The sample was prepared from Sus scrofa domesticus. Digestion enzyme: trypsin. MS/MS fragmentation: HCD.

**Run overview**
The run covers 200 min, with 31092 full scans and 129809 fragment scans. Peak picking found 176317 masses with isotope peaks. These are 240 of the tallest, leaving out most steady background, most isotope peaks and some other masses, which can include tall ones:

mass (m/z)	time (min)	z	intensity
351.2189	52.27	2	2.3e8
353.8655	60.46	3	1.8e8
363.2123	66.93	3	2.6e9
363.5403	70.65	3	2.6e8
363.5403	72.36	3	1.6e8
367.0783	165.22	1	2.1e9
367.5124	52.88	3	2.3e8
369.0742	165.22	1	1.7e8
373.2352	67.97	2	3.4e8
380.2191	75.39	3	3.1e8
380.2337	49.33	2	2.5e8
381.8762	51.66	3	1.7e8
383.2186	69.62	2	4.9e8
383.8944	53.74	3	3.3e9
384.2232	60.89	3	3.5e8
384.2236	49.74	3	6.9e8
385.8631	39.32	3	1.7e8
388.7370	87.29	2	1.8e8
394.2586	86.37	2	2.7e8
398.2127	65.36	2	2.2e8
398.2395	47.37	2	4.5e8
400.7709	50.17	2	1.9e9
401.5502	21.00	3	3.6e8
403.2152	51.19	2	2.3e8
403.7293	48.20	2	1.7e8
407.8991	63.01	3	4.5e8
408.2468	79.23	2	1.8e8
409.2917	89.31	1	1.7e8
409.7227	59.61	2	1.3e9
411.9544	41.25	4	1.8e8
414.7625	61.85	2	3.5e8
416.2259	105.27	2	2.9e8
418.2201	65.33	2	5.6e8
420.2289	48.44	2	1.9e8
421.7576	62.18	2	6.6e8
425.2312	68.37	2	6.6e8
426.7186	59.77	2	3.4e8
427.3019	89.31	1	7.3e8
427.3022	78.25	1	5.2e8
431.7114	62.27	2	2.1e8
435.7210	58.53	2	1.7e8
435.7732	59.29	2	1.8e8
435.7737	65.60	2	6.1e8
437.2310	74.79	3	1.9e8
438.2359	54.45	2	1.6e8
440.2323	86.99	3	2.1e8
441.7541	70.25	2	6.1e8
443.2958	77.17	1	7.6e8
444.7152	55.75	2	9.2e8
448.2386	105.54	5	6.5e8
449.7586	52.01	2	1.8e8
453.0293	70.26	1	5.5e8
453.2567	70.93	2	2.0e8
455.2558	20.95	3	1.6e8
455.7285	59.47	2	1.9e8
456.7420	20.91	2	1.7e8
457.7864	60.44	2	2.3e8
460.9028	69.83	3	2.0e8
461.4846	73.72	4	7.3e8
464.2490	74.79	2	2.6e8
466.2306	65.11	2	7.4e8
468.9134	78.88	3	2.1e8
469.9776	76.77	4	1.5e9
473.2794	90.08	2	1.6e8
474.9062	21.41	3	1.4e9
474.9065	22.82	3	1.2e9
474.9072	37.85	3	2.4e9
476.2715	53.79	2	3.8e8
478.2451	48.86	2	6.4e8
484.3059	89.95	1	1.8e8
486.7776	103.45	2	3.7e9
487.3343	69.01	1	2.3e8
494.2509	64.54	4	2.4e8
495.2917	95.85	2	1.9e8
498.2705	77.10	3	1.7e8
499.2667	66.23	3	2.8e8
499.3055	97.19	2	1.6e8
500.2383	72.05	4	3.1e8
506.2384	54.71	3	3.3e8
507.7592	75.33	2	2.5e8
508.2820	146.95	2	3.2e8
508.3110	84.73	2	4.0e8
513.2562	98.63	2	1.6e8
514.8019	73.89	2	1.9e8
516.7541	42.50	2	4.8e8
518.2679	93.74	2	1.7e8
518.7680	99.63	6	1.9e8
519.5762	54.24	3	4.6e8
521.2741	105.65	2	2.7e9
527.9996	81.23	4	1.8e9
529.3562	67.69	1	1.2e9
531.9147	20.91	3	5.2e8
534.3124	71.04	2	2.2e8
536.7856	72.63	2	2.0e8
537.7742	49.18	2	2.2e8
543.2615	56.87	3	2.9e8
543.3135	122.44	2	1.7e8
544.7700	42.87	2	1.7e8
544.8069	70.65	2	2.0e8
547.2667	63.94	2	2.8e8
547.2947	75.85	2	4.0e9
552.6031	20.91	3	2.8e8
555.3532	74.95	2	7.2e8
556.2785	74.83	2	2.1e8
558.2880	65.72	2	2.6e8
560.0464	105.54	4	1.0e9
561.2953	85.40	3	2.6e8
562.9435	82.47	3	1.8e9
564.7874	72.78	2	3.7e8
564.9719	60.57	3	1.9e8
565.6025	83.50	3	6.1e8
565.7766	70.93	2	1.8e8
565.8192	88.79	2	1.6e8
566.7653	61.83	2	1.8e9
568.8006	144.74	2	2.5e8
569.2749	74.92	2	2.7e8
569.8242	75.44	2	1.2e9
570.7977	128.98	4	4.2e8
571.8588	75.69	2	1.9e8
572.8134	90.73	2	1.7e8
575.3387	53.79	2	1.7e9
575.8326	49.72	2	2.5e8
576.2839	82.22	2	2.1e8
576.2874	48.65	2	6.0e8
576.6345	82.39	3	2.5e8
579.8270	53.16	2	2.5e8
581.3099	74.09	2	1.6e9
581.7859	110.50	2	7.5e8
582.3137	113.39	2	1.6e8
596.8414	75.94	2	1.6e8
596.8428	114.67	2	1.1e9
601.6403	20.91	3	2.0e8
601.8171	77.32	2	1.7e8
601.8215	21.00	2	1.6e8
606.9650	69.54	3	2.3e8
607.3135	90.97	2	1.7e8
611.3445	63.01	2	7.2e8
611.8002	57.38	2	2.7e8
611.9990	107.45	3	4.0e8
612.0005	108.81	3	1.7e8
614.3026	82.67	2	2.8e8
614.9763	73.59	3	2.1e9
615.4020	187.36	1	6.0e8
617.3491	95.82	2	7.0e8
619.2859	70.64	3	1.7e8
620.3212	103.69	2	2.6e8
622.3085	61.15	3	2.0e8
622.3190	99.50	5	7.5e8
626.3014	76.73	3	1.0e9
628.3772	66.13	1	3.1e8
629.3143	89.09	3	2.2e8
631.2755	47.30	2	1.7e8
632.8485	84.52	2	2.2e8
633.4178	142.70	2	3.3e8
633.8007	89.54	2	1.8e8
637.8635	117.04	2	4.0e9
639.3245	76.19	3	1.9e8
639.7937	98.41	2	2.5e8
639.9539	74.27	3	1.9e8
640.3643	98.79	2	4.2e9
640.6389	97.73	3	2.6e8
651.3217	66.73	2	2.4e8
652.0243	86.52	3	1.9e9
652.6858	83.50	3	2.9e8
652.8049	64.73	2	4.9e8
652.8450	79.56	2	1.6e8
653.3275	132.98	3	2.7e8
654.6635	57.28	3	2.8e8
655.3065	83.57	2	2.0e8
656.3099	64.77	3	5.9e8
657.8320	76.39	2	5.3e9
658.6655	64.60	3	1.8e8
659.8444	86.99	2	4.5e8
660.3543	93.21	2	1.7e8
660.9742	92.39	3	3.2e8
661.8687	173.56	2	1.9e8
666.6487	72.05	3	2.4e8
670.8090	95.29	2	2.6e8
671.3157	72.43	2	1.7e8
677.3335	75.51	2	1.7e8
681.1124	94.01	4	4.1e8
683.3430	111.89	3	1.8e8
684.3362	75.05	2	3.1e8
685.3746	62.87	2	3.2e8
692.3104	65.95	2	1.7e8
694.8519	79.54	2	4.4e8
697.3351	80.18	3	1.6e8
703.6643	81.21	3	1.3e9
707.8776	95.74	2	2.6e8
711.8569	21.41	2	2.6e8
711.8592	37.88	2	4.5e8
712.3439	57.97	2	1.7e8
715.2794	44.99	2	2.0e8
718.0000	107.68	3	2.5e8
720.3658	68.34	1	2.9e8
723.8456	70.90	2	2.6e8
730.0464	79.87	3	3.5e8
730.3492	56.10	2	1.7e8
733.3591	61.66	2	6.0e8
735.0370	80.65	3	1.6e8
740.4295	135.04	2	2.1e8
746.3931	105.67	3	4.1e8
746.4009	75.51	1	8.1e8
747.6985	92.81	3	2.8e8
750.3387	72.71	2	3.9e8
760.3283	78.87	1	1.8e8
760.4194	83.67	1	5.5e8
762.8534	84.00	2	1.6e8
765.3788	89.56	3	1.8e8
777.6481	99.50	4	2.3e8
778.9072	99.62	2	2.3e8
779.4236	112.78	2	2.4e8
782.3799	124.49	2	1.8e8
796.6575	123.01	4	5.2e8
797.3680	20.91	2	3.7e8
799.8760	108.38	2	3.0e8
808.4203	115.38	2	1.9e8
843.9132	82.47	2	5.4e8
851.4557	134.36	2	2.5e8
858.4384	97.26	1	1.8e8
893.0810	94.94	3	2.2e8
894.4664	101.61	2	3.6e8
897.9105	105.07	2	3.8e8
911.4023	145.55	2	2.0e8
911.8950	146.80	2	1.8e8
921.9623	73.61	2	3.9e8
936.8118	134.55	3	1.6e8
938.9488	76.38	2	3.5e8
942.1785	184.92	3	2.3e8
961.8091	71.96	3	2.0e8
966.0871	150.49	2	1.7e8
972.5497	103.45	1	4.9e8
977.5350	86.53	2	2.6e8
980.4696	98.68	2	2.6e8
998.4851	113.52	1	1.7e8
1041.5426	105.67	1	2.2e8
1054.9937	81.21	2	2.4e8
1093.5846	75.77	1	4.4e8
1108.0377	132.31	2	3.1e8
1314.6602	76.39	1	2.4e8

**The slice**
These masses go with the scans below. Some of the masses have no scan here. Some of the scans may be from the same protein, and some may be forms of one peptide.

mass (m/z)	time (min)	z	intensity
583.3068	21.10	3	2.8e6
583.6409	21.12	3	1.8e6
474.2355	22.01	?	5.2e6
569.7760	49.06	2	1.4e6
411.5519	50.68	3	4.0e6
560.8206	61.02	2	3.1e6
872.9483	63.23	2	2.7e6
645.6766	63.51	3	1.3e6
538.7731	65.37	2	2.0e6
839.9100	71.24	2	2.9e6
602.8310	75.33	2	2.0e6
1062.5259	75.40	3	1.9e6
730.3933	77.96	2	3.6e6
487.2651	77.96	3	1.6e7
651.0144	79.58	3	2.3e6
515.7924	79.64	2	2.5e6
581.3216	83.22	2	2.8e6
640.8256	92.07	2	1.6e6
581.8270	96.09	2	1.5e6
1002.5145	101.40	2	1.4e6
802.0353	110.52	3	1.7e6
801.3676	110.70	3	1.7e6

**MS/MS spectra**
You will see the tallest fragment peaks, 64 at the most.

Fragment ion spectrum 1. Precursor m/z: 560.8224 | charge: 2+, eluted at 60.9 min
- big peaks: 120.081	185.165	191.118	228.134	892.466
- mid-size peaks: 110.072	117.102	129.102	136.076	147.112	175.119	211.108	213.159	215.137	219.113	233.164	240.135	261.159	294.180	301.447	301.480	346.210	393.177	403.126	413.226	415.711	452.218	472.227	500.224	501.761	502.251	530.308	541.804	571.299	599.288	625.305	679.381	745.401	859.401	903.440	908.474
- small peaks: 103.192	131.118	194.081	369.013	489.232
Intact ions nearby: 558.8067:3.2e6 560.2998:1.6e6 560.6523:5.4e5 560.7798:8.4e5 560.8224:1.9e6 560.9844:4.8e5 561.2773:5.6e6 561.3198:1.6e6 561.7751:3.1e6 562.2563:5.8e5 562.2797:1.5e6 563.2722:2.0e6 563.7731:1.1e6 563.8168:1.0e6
Peak assignments: 129.102 is y1-18, 136.076 is Imm-Y, 147.112 is y1, 185.165 is a2, 213.159 is b2, 346.210 is y3, 679.381 is y6, 908.474 is y9
Matches:
- LVASAYAVAQK (prob. 45%)

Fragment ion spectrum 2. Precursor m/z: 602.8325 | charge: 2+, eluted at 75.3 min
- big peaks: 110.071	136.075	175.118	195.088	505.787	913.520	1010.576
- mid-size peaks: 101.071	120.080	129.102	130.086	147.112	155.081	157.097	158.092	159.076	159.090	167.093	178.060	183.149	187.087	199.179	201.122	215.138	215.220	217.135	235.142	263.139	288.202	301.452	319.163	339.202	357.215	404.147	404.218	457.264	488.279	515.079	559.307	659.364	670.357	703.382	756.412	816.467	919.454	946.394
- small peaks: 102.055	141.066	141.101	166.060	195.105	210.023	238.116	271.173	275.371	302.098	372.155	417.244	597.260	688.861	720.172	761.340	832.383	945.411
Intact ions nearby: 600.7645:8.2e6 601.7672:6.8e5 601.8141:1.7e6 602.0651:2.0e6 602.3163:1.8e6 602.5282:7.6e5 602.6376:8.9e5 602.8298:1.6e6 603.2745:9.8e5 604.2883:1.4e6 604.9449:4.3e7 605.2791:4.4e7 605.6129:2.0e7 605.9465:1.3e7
Peak assignments: 110.071 is Imm-H, 120.080 is Imm-F, 158.092 is y1-17, 167.093 is a2, 175.118 is y1, 195.088 is b2, 457.264 is y8(2+), 505.787 is y9(2+), 559.307 is b6, 703.382 is y6, 816.467 is y7, 913.520 is y8, 1010.576 is y9
Matches:
- GHPPLGFLNPR (prob. 99%)

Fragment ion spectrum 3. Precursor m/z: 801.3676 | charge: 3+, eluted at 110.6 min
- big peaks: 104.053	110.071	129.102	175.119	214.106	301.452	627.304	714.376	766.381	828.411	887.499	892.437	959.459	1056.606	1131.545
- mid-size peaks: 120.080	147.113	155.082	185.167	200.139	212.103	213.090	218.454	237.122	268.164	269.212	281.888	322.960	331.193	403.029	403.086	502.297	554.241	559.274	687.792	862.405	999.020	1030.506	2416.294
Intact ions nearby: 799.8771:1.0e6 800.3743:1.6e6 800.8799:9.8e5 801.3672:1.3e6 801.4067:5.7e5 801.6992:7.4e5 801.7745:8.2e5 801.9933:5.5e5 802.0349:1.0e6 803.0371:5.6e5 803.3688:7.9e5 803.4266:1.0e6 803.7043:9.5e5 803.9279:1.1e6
Peak assignments: 104.053 is Imm-M, 110.071 is Imm-H, 175.119 is y1, 502.297 is y4, 714.376 is y6, 766.381 is b7, 828.411 is y7, 959.459 is y8, 1030.506 is y9, 1131.545 is y10
Matches:
- SHSNQLVMDC[+57.0215]VTAMNPDDVLR (prob. 90%)

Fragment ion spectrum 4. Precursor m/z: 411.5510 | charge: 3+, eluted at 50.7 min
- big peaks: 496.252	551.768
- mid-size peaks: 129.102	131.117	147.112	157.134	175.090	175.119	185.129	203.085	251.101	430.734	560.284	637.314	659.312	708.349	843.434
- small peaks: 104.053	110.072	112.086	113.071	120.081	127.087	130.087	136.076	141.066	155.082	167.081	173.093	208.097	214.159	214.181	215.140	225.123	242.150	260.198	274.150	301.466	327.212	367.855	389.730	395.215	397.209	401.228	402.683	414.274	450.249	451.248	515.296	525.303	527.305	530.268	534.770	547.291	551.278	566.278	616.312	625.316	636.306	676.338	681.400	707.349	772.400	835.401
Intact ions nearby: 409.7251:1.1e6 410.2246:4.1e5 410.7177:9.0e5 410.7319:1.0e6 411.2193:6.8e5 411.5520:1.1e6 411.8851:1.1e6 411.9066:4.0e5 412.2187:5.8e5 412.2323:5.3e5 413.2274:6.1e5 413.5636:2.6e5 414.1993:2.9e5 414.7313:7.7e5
Peak assignments: 104.053 is Imm-M, 112.086 is Imm-R-17, 157.134 is internal-AI-28, 175.090 is internal-MA-28, 175.119 is y1, 185.129 is internal-AI, 203.085 is internal-MA, 225.123 is b2-17, 242.150 is b2, 274.150 is y4(2+), 395.215 is y6(2+), 401.228 is y3-17, 430.734 is y7(2+), 496.252 is y8(2+), 530.268 is y4-17, 547.291 is y4, 551.278 is y9-18(2+), 551.768 is y9-17(2+), 560.284 is y9(2+), 659.312 is y5-17, 676.338 is y5, 772.400 is y6-17, 843.434 is y7-17
Matches:
- LQMAIEESRR (prob. 50%)
- LQMALEESRR (prob. 50%)
The I/L forms fit the peaks equally well.

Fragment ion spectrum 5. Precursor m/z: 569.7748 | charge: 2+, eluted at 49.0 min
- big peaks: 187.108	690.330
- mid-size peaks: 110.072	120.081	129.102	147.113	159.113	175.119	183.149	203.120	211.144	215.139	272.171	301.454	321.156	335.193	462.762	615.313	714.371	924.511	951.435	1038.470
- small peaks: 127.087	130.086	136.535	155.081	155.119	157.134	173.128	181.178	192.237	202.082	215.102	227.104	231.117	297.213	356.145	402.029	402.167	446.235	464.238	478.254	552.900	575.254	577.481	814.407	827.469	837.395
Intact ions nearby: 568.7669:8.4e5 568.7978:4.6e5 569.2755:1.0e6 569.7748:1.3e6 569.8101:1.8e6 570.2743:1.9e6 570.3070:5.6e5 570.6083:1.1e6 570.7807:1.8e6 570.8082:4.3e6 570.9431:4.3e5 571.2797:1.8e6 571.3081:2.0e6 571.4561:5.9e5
Peak assignments: 120.081 is Imm-F, 129.102 is y1-18, 130.086 is y1-17, 147.113 is y1, 159.113 is a2, 187.108 is b2, 202.082 is internal-SGG, 335.193 is y3, 356.145 is internal-PEE, 464.238 is y4, 690.330 is y6, 837.395 is y7, 951.435 is y9, 1038.470 is y10
Matches:
- VSGGFPEETSK isolated at M+1 (prob. 99%)

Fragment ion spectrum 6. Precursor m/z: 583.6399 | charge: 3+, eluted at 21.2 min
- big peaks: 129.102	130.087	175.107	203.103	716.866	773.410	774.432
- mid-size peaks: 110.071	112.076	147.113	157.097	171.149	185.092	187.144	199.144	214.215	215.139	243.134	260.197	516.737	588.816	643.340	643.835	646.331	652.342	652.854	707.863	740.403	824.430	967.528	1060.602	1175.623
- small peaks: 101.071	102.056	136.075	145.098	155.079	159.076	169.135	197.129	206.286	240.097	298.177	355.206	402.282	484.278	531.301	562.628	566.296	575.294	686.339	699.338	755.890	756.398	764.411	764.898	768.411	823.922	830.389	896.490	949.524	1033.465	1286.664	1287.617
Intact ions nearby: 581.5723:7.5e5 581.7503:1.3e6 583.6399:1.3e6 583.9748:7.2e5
Peak assignments: 101.071 is Imm-Q, 102.056 is Imm-E, 129.102 is y1-18, 130.087 is y1-17, 147.113 is y1, 159.076 is internal-SA, 175.107 is a2, 185.092 is b2-18, 187.144 is internal-TL-28, 197.129 is internal-TL-18, 203.103 is b2, 215.139 is internal-TL, 243.134 is internal-LE, 260.197 is y2, 298.177 is b3-18, 643.340 is y11-18(2+), 643.835 is y11-17(2+), 646.331 is y5, 652.342 is y11(2+), 707.863 is y12-18(2+), 716.866 is y12(2+), 764.411 is y13-18(2+), 764.898 is y13-17(2+), 773.410 is y13(2+), 774.432 is y6, 823.922 is y14(2+), 824.430 is y14(2+) isotope, 1060.602 is y9, 1175.623 is y10, 1286.664 is y11-17
Matches:
- TTLEQDSAKKEEQLK isolated at M+1 (prob. 99%)

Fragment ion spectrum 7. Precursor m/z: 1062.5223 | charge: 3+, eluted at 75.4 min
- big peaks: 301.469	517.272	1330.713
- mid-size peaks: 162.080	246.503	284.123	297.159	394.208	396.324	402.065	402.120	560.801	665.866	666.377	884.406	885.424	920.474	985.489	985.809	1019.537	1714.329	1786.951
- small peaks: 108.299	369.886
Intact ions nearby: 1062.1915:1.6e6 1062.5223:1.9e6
Peak assignments: 284.123 is internal-PDA, 394.208 is internal-PPAQ, 517.272 is y5, 560.801 is y11(2+), 665.866 is y13(2+), 920.474 is y9, 1019.537 is y10, 1330.713 is y13
Matches:
- AASPPAQSSGTASPDALESQ[+0.9840]PLTVTSSKPSSAR isolated at M+1 (prob. 30%)
- AASPPAQ[+0.9840]SSGTASPDALESQPLTVTSSKPSSAR isolated at M+1 (prob. 20%)
- AASPPAQSSGTASPDALESQPLTVTSSKPSSAR isolated at M+2 (prob. 10%)
A deamidated peptide is hard to tell from a heavier isotope of the unmodified one.

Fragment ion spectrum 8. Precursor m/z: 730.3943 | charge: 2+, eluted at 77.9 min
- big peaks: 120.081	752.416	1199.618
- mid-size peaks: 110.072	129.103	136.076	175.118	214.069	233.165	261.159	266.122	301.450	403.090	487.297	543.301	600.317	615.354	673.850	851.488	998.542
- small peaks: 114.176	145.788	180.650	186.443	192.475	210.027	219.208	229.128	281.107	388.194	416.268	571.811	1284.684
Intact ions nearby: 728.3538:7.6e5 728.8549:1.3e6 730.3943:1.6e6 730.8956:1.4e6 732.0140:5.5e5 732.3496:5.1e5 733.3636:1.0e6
Peak assignments: 110.072 is Imm-H, 120.081 is Imm-F, 175.118 is y1, 229.128 is y2-17, 233.165 is a2, 261.159 is b2, 266.122 is internal-HQ, 416.268 is y4, 487.297 is y5, 543.301 is y10(2+), 571.811 is y11(2+), 600.317 is y12(2+), 615.354 is y6, 673.850 is y13(2+), 752.416 is y7, 851.488 is y8, 998.542 is y9, 1199.618 is y12
Matches:
- LFGGSFVHQAAVAR (prob. 99%)

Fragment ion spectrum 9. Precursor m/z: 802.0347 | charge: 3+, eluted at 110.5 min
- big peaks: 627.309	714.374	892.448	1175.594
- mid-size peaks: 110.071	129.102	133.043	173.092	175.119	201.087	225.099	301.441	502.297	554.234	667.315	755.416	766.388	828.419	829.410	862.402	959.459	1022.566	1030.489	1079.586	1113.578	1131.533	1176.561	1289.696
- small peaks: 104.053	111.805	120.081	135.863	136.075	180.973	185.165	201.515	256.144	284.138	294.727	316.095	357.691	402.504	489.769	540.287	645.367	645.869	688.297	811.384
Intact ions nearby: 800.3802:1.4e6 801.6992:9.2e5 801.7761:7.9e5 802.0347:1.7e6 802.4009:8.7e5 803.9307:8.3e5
Peak assignments: 104.053 is Imm-M, 110.071 is Imm-H, 133.043 is Imm-C(cam), 175.119 is y1, 225.099 is b2, 284.138 is a3, 357.691 is y6(2+), 502.297 is y4, 554.234 is b5, 667.315 is b6, 714.374 is y6, 766.388 is b7, 811.384 is y7-17, 828.419 is y7, 959.459 is y8, 1030.489 is y9, 1131.533 is y10
Matches:
- SHSNQLVMDC[+57.0215]VTAMNPDDVLR isolated at M+2 (prob. 99%)

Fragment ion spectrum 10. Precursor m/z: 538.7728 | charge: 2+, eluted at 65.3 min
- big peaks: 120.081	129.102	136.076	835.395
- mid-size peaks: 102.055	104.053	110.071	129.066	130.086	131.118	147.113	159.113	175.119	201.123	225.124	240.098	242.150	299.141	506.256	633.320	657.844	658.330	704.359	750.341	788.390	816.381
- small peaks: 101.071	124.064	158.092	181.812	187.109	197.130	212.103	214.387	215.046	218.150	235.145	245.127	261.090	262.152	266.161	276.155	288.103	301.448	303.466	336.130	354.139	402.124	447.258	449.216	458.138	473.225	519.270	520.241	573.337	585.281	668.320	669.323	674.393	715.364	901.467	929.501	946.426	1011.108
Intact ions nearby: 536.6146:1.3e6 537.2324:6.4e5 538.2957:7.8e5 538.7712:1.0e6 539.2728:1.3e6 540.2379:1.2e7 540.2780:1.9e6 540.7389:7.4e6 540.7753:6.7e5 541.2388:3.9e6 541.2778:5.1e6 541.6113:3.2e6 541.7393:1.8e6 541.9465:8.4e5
Peak assignments: 101.071 is Imm-Q, 102.055 is Imm-E, 104.053 is Imm-M, 158.092 is y1-17, 175.119 is y1, 225.124 is b2-17, 242.150 is b2, 245.127 is y2-17, 262.152 is y2, 473.225 is y8-18(2+), 520.241 is y4, 633.320 is y5, 669.323 is b6-17, 704.359 is y6, 835.395 is y7, 946.426 is y8-17
Matches:
- LQMAIEESR (prob. 50%)
- LQMALEESR (prob. 50%)
The I/L forms fit the peaks equally well.

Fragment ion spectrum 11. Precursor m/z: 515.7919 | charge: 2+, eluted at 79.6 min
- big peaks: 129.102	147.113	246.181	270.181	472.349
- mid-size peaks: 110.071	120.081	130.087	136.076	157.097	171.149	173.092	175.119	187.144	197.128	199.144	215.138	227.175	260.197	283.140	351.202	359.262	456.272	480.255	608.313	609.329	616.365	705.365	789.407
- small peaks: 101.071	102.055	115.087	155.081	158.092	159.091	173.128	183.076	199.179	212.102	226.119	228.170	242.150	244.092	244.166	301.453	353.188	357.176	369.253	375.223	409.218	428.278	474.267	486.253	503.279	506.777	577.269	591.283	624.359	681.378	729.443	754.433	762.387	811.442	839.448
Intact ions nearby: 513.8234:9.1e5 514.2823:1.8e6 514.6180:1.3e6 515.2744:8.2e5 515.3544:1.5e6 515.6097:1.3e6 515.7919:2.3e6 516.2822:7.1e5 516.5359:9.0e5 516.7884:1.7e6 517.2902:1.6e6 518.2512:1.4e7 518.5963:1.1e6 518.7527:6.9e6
Peak assignments: 101.071 is Imm-Q, 102.055 is a1, 129.102 is y1-18, 130.087 is y1-17, 147.113 is y1, 173.092 is a2, 183.076 is b2-18, 260.197 is y2, 375.223 is y3, 486.253 is y4-17, 503.279 is y4, 616.365 is y5, 729.443 is y6
Matches:
- EATIIQDLK (prob. 99%)

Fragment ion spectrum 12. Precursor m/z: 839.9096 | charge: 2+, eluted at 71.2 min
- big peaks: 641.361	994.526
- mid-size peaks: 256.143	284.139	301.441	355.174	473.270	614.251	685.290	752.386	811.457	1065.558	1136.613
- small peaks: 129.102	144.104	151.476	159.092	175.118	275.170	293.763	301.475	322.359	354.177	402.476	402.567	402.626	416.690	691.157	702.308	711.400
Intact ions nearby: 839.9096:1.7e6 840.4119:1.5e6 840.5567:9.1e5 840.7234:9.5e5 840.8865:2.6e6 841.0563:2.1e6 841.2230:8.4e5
Peak assignments: 129.102 is y1-18, 159.092 is Imm-W, 256.143 is internal-PW-28, 275.170 is y3, 284.139 is internal-PW, 354.177 is internal-PQQ, 355.174 is internal-PWA, 473.270 is y5, 614.251 is b6, 641.361 is y7, 685.290 is b7, 752.386 is y8-17, 994.526 is y10, 1065.558 is y11, 1136.613 is y12
Matches:
- GSDPWAAPQQPAPTAGK (prob. 90%)

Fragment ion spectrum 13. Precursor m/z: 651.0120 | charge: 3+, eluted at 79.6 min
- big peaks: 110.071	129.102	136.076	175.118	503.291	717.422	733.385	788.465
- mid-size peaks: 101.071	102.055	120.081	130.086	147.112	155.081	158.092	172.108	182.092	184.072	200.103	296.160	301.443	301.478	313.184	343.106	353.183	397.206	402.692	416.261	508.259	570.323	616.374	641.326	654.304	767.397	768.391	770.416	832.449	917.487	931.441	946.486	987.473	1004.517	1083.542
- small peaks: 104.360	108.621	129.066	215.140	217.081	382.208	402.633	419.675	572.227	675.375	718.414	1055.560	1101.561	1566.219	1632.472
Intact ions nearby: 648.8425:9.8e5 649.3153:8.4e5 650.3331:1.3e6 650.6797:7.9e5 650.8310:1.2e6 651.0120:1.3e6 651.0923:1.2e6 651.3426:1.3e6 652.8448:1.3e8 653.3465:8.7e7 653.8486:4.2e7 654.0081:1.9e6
Peak assignments: 101.071 is Imm-Q, 102.055 is Imm-E, 136.076 is Imm-Y, 158.092 is y1-17, 172.108 is internal-QA-28, 175.118 is y1, 200.103 is internal-QA, 215.140 is internal-TI, 217.081 is internal-SE, 313.184 is internal-LQA, 416.261 is y3, 503.291 is y4, 508.259 is b9-18(2+), 570.323 is b5, 616.374 is y5, 717.422 is y6, 733.385 is b6, 788.465 is y7, 832.449 is b7, 917.487 is y8, 946.486 is b8, 1004.517 is y9, 1101.561 is y10-17
Matches:
- KLQAEYVNSEATISQLR isolated at M+1 (prob. 95%)

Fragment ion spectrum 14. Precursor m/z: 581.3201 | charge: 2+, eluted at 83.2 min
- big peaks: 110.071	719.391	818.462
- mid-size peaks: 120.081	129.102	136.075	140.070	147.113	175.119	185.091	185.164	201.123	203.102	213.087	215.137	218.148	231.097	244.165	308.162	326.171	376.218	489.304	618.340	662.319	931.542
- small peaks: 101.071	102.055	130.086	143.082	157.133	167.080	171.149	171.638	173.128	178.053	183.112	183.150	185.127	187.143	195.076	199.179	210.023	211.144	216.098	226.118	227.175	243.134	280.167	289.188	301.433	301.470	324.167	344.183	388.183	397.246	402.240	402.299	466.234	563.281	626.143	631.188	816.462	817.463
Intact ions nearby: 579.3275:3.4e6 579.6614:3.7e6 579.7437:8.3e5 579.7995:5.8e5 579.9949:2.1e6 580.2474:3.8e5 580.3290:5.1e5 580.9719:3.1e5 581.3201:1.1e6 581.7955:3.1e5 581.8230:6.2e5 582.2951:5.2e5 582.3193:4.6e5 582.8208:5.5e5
Peak assignments: 102.055 is a1, 129.102 is y1-18, 130.086 is y1-17, 143.082 is internal-AA, 147.113 is y1, 187.143 is internal-TL-28, 201.123 is y2-17, 203.102 is a2, 213.087 is b2-18, 215.137 is internal-TL, 218.148 is y2, 231.097 is b2, 243.134 is internal-EL, 289.188 is y3, 326.171 is b3-18, 344.183 is b3, 376.218 is y4, 489.304 is y5, 618.340 is y6, 719.391 is y7, 818.462 is y8, 931.542 is y9
Matches:
- ETLVTELSAAK (prob. 99%)

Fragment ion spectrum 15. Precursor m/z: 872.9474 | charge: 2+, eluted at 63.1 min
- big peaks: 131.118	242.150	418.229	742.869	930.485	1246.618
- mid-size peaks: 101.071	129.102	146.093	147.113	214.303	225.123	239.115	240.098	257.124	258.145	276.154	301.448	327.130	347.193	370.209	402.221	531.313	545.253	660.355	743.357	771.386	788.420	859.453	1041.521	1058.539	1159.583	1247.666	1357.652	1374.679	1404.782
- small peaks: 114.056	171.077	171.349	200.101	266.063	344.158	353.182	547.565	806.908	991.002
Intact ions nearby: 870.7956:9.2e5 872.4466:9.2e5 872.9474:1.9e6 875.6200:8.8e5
Peak assignments: 101.071 is Imm-Q, 129.102 is y1-18, 147.113 is y1, 200.101 is internal-QA, 225.123 is b2-17, 242.150 is b2, 257.124 is internal-QQ, 258.145 is y2-18, 276.154 is y2, 344.158 is internal-QQS, 347.193 is y3, 353.182 is b3-17, 370.209 is b3, 418.229 is y4, 531.313 is y5, 660.355 is y6, 742.869 is y14-18(2+), 743.357 is y14-17(2+), 771.386 is y7-17, 788.420 is y7, 806.908 is y15-18(2+), 859.453 is y8, 930.485 is y9, 1041.521 is y10-17, 1058.539 is y10, 1159.583 is y11, 1246.618 is y12, 1357.652 is y13-17, 1374.679 is y13
Matches:
- LQQQSTQAAQELAAEK isolated at M+1 (prob. 99%)

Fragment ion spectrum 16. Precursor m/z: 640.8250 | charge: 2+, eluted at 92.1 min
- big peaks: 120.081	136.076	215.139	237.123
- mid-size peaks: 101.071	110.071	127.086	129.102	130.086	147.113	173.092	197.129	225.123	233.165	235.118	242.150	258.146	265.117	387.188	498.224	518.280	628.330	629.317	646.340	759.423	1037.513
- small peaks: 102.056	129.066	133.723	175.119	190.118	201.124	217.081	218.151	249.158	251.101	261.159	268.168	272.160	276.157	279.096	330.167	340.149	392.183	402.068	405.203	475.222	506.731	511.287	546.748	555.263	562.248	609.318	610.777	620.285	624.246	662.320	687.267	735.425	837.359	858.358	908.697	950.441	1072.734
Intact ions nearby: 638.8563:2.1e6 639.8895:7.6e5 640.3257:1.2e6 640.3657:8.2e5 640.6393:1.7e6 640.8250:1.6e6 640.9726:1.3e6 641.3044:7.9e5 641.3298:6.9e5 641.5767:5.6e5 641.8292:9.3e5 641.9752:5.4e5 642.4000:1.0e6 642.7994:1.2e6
Peak assignments: 101.071 is Imm-Q, 102.056 is a1, 129.102 is y1-18, 130.086 is y1-17, 136.076 is Imm-Y, 147.113 is y1, 215.139 is a2, 225.123 is b2-18, 258.146 is y2-18, 276.157 is y2, 330.167 is a3, 340.149 is b3-18, 387.188 is y3-18, 392.183 is internal-LDY, 518.280 is y4, 628.330 is y5-18, 629.317 is y5-17, 646.340 is y5, 759.423 is y6, 1037.513 is y8
Matches:
- ELDYIQLEEK isolated at M+1 (prob. 99%)

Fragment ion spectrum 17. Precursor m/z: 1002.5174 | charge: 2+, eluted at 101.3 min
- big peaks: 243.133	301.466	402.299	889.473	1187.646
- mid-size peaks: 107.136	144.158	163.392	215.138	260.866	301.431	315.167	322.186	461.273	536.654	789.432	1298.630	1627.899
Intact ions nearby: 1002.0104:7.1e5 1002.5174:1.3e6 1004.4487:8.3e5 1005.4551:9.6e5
Peak assignments: 215.138 is a2, 243.133 is b2, 315.167 is internal-INS, 461.273 is y4, 889.473 is y8, 1187.646 is y11
Matches:
- LEINSMQGQLTQAQNSLK isolated at M+1 (prob. 60%)

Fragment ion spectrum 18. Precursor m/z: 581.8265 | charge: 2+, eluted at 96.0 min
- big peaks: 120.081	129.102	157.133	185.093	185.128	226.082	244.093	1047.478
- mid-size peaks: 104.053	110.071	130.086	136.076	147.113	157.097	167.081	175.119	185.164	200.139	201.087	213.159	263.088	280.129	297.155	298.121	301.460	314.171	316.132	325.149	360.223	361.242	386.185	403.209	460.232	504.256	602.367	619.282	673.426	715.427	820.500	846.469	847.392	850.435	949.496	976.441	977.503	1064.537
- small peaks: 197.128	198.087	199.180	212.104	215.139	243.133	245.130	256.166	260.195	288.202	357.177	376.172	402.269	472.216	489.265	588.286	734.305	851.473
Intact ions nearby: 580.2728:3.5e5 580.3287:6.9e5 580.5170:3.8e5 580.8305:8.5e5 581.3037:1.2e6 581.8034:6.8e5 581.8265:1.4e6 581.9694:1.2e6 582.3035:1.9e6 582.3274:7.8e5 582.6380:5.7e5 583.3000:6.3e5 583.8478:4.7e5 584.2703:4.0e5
Peak assignments: 120.081 is Imm-F, 129.102 is y1-18, 130.086 is y1-17, 147.113 is y1, 226.082 is b2-18, 244.093 is b2, 260.195 is y2, 325.149 is b3-18, 361.242 is y3, 472.216 is b4-18, 673.426 is y6, 820.500 is y7
Matches:
- ENVFAIQTLK (prob. 99%)

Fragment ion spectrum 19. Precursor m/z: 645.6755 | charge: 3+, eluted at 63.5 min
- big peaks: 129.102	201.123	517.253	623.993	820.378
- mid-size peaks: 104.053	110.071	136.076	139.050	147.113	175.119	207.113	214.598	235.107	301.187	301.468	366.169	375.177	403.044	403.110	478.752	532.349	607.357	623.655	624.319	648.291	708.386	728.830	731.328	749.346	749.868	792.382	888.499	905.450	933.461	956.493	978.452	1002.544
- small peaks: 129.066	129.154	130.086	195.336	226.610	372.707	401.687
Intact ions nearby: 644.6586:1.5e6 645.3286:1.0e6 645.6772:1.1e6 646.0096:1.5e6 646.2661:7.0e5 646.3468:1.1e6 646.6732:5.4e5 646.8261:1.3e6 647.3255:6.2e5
Peak assignments: 104.053 is Imm-M, 129.102 is y1-18, 130.086 is y1-17, 147.113 is y1, 366.169 is b6-18(2+), 375.177 is b6(2+), 401.687 is b7-18(2+), 517.253 is b4, 532.349 is y5, 648.291 is b5, 731.328 is b6-18, 749.346 is b6, 792.382 is a7, 820.378 is b7, 888.499 is y8, 933.461 is b8, 1002.544 is y9
Matches:
- RTMQMTALNENLGTVKK (prob. 99%)

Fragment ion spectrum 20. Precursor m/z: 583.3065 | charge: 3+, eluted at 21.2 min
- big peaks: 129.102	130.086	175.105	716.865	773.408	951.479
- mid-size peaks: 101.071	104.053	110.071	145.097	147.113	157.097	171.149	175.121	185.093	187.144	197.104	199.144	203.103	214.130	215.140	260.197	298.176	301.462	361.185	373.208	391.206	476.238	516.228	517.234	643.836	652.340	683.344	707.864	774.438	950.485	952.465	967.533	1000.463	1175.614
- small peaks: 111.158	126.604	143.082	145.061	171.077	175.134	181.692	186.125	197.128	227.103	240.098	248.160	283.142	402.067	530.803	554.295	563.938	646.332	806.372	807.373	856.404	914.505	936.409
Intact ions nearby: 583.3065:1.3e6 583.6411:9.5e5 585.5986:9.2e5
Peak assignments: 101.071 is Imm-Q, 129.102 is y1-18, 130.086 is y1-17, 147.113 is y1, 175.105 is a2, 185.093 is b2-18, 203.103 is b2, 260.197 is y2, 298.176 is b3-18, 530.803 is y9(2+), 643.836 is y11-17(2+), 646.332 is y5, 652.340 is y11(2+), 707.864 is y12-18(2+), 716.865 is y12(2+), 773.408 is y13(2+), 774.438 is y6, 1175.614 is y10
Matches:
- TTLEQDSAKKEEQLK (prob. 99%)

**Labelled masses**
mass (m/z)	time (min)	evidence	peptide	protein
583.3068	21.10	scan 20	TTLEQDSAKKEEQLK	EEA1
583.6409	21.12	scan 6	TTLEQDSAKKEEQLK isolated at M+1	EEA1
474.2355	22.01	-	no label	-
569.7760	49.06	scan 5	VSGGFPEETSK isolated at M+1	STX7
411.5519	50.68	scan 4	LQMAIEESRR (I or L uncertain)	EPN2
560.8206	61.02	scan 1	LVASAYAVAQK (only a guess)	BPNT1, if the peptide is right
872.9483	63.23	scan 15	LQQQSTQAAQELAAEK isolated at M+1	EEA1
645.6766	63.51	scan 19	RTMQMTALNENLGTVKK	EEA1
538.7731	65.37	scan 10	LQMAIEESR (I or L uncertain)	EPN2
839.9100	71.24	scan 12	GSDPWAAPQQPAPTAGK	EPN2
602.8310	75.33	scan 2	GHPPLGFLNPR	TPP1
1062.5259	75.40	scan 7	AASPPAQSSGTASPDALESQ[+0.9840]PLTVTSSKPSSAR isolated at M+1 (only a guess)	EPN2, if the peptide is right
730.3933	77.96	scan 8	LFGGSFVHQAAVAR	TPP1
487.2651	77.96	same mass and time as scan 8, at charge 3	LFGGSFVHQAAVAR	TPP1
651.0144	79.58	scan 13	KLQAEYVNSEATISQLR isolated at M+1	EEA1
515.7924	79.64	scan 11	EATIIQDLK	EEA1
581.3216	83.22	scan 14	ETLVTELSAAK	EEA1
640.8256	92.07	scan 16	ELDYIQLEEK isolated at M+1	EEA1
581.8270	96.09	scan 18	ENVFAIQTLK	EPN2
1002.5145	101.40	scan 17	LEINSMQGQLTQAQNSLK isolated at M+1 (uncertain)	EEA1, if the peptide is right
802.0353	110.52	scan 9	SHSNQLVMDC[+57.0215]VTAMNPDDVLR isolated at M+2	BPNT1
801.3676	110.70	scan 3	SHSNQLVMDC[+57.0215]VTAMNPDDVLR	BPNT1

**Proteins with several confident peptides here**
- Scans 2 and 8: 2 peptides of Tripeptidyl-peptidase 1 (TPP1, A0A4X1SI30). These scans cover residues 256-269 and 506-516 of its 573 residues.
- Scans 4, 10, 12 and 18: 4 peptides of Epsin 2 (EPN2, A0A8D1W919). These scans cover residues 223-232, 373-382 and 475-491 of its 707 residues. Scan 7 may belong here too.
- Scans 6, 11, 13, 14, 15, 16, 19 and 20: 7 peptides of Early endosome antigen 1 (EEA1, K9J6K6). These scans cover residues 202-210, 256-272, 314-323, 848-858, 995-1010, 1084-1098 and 1238-1254 of its 1410 residues. Scan 17 may belong here too.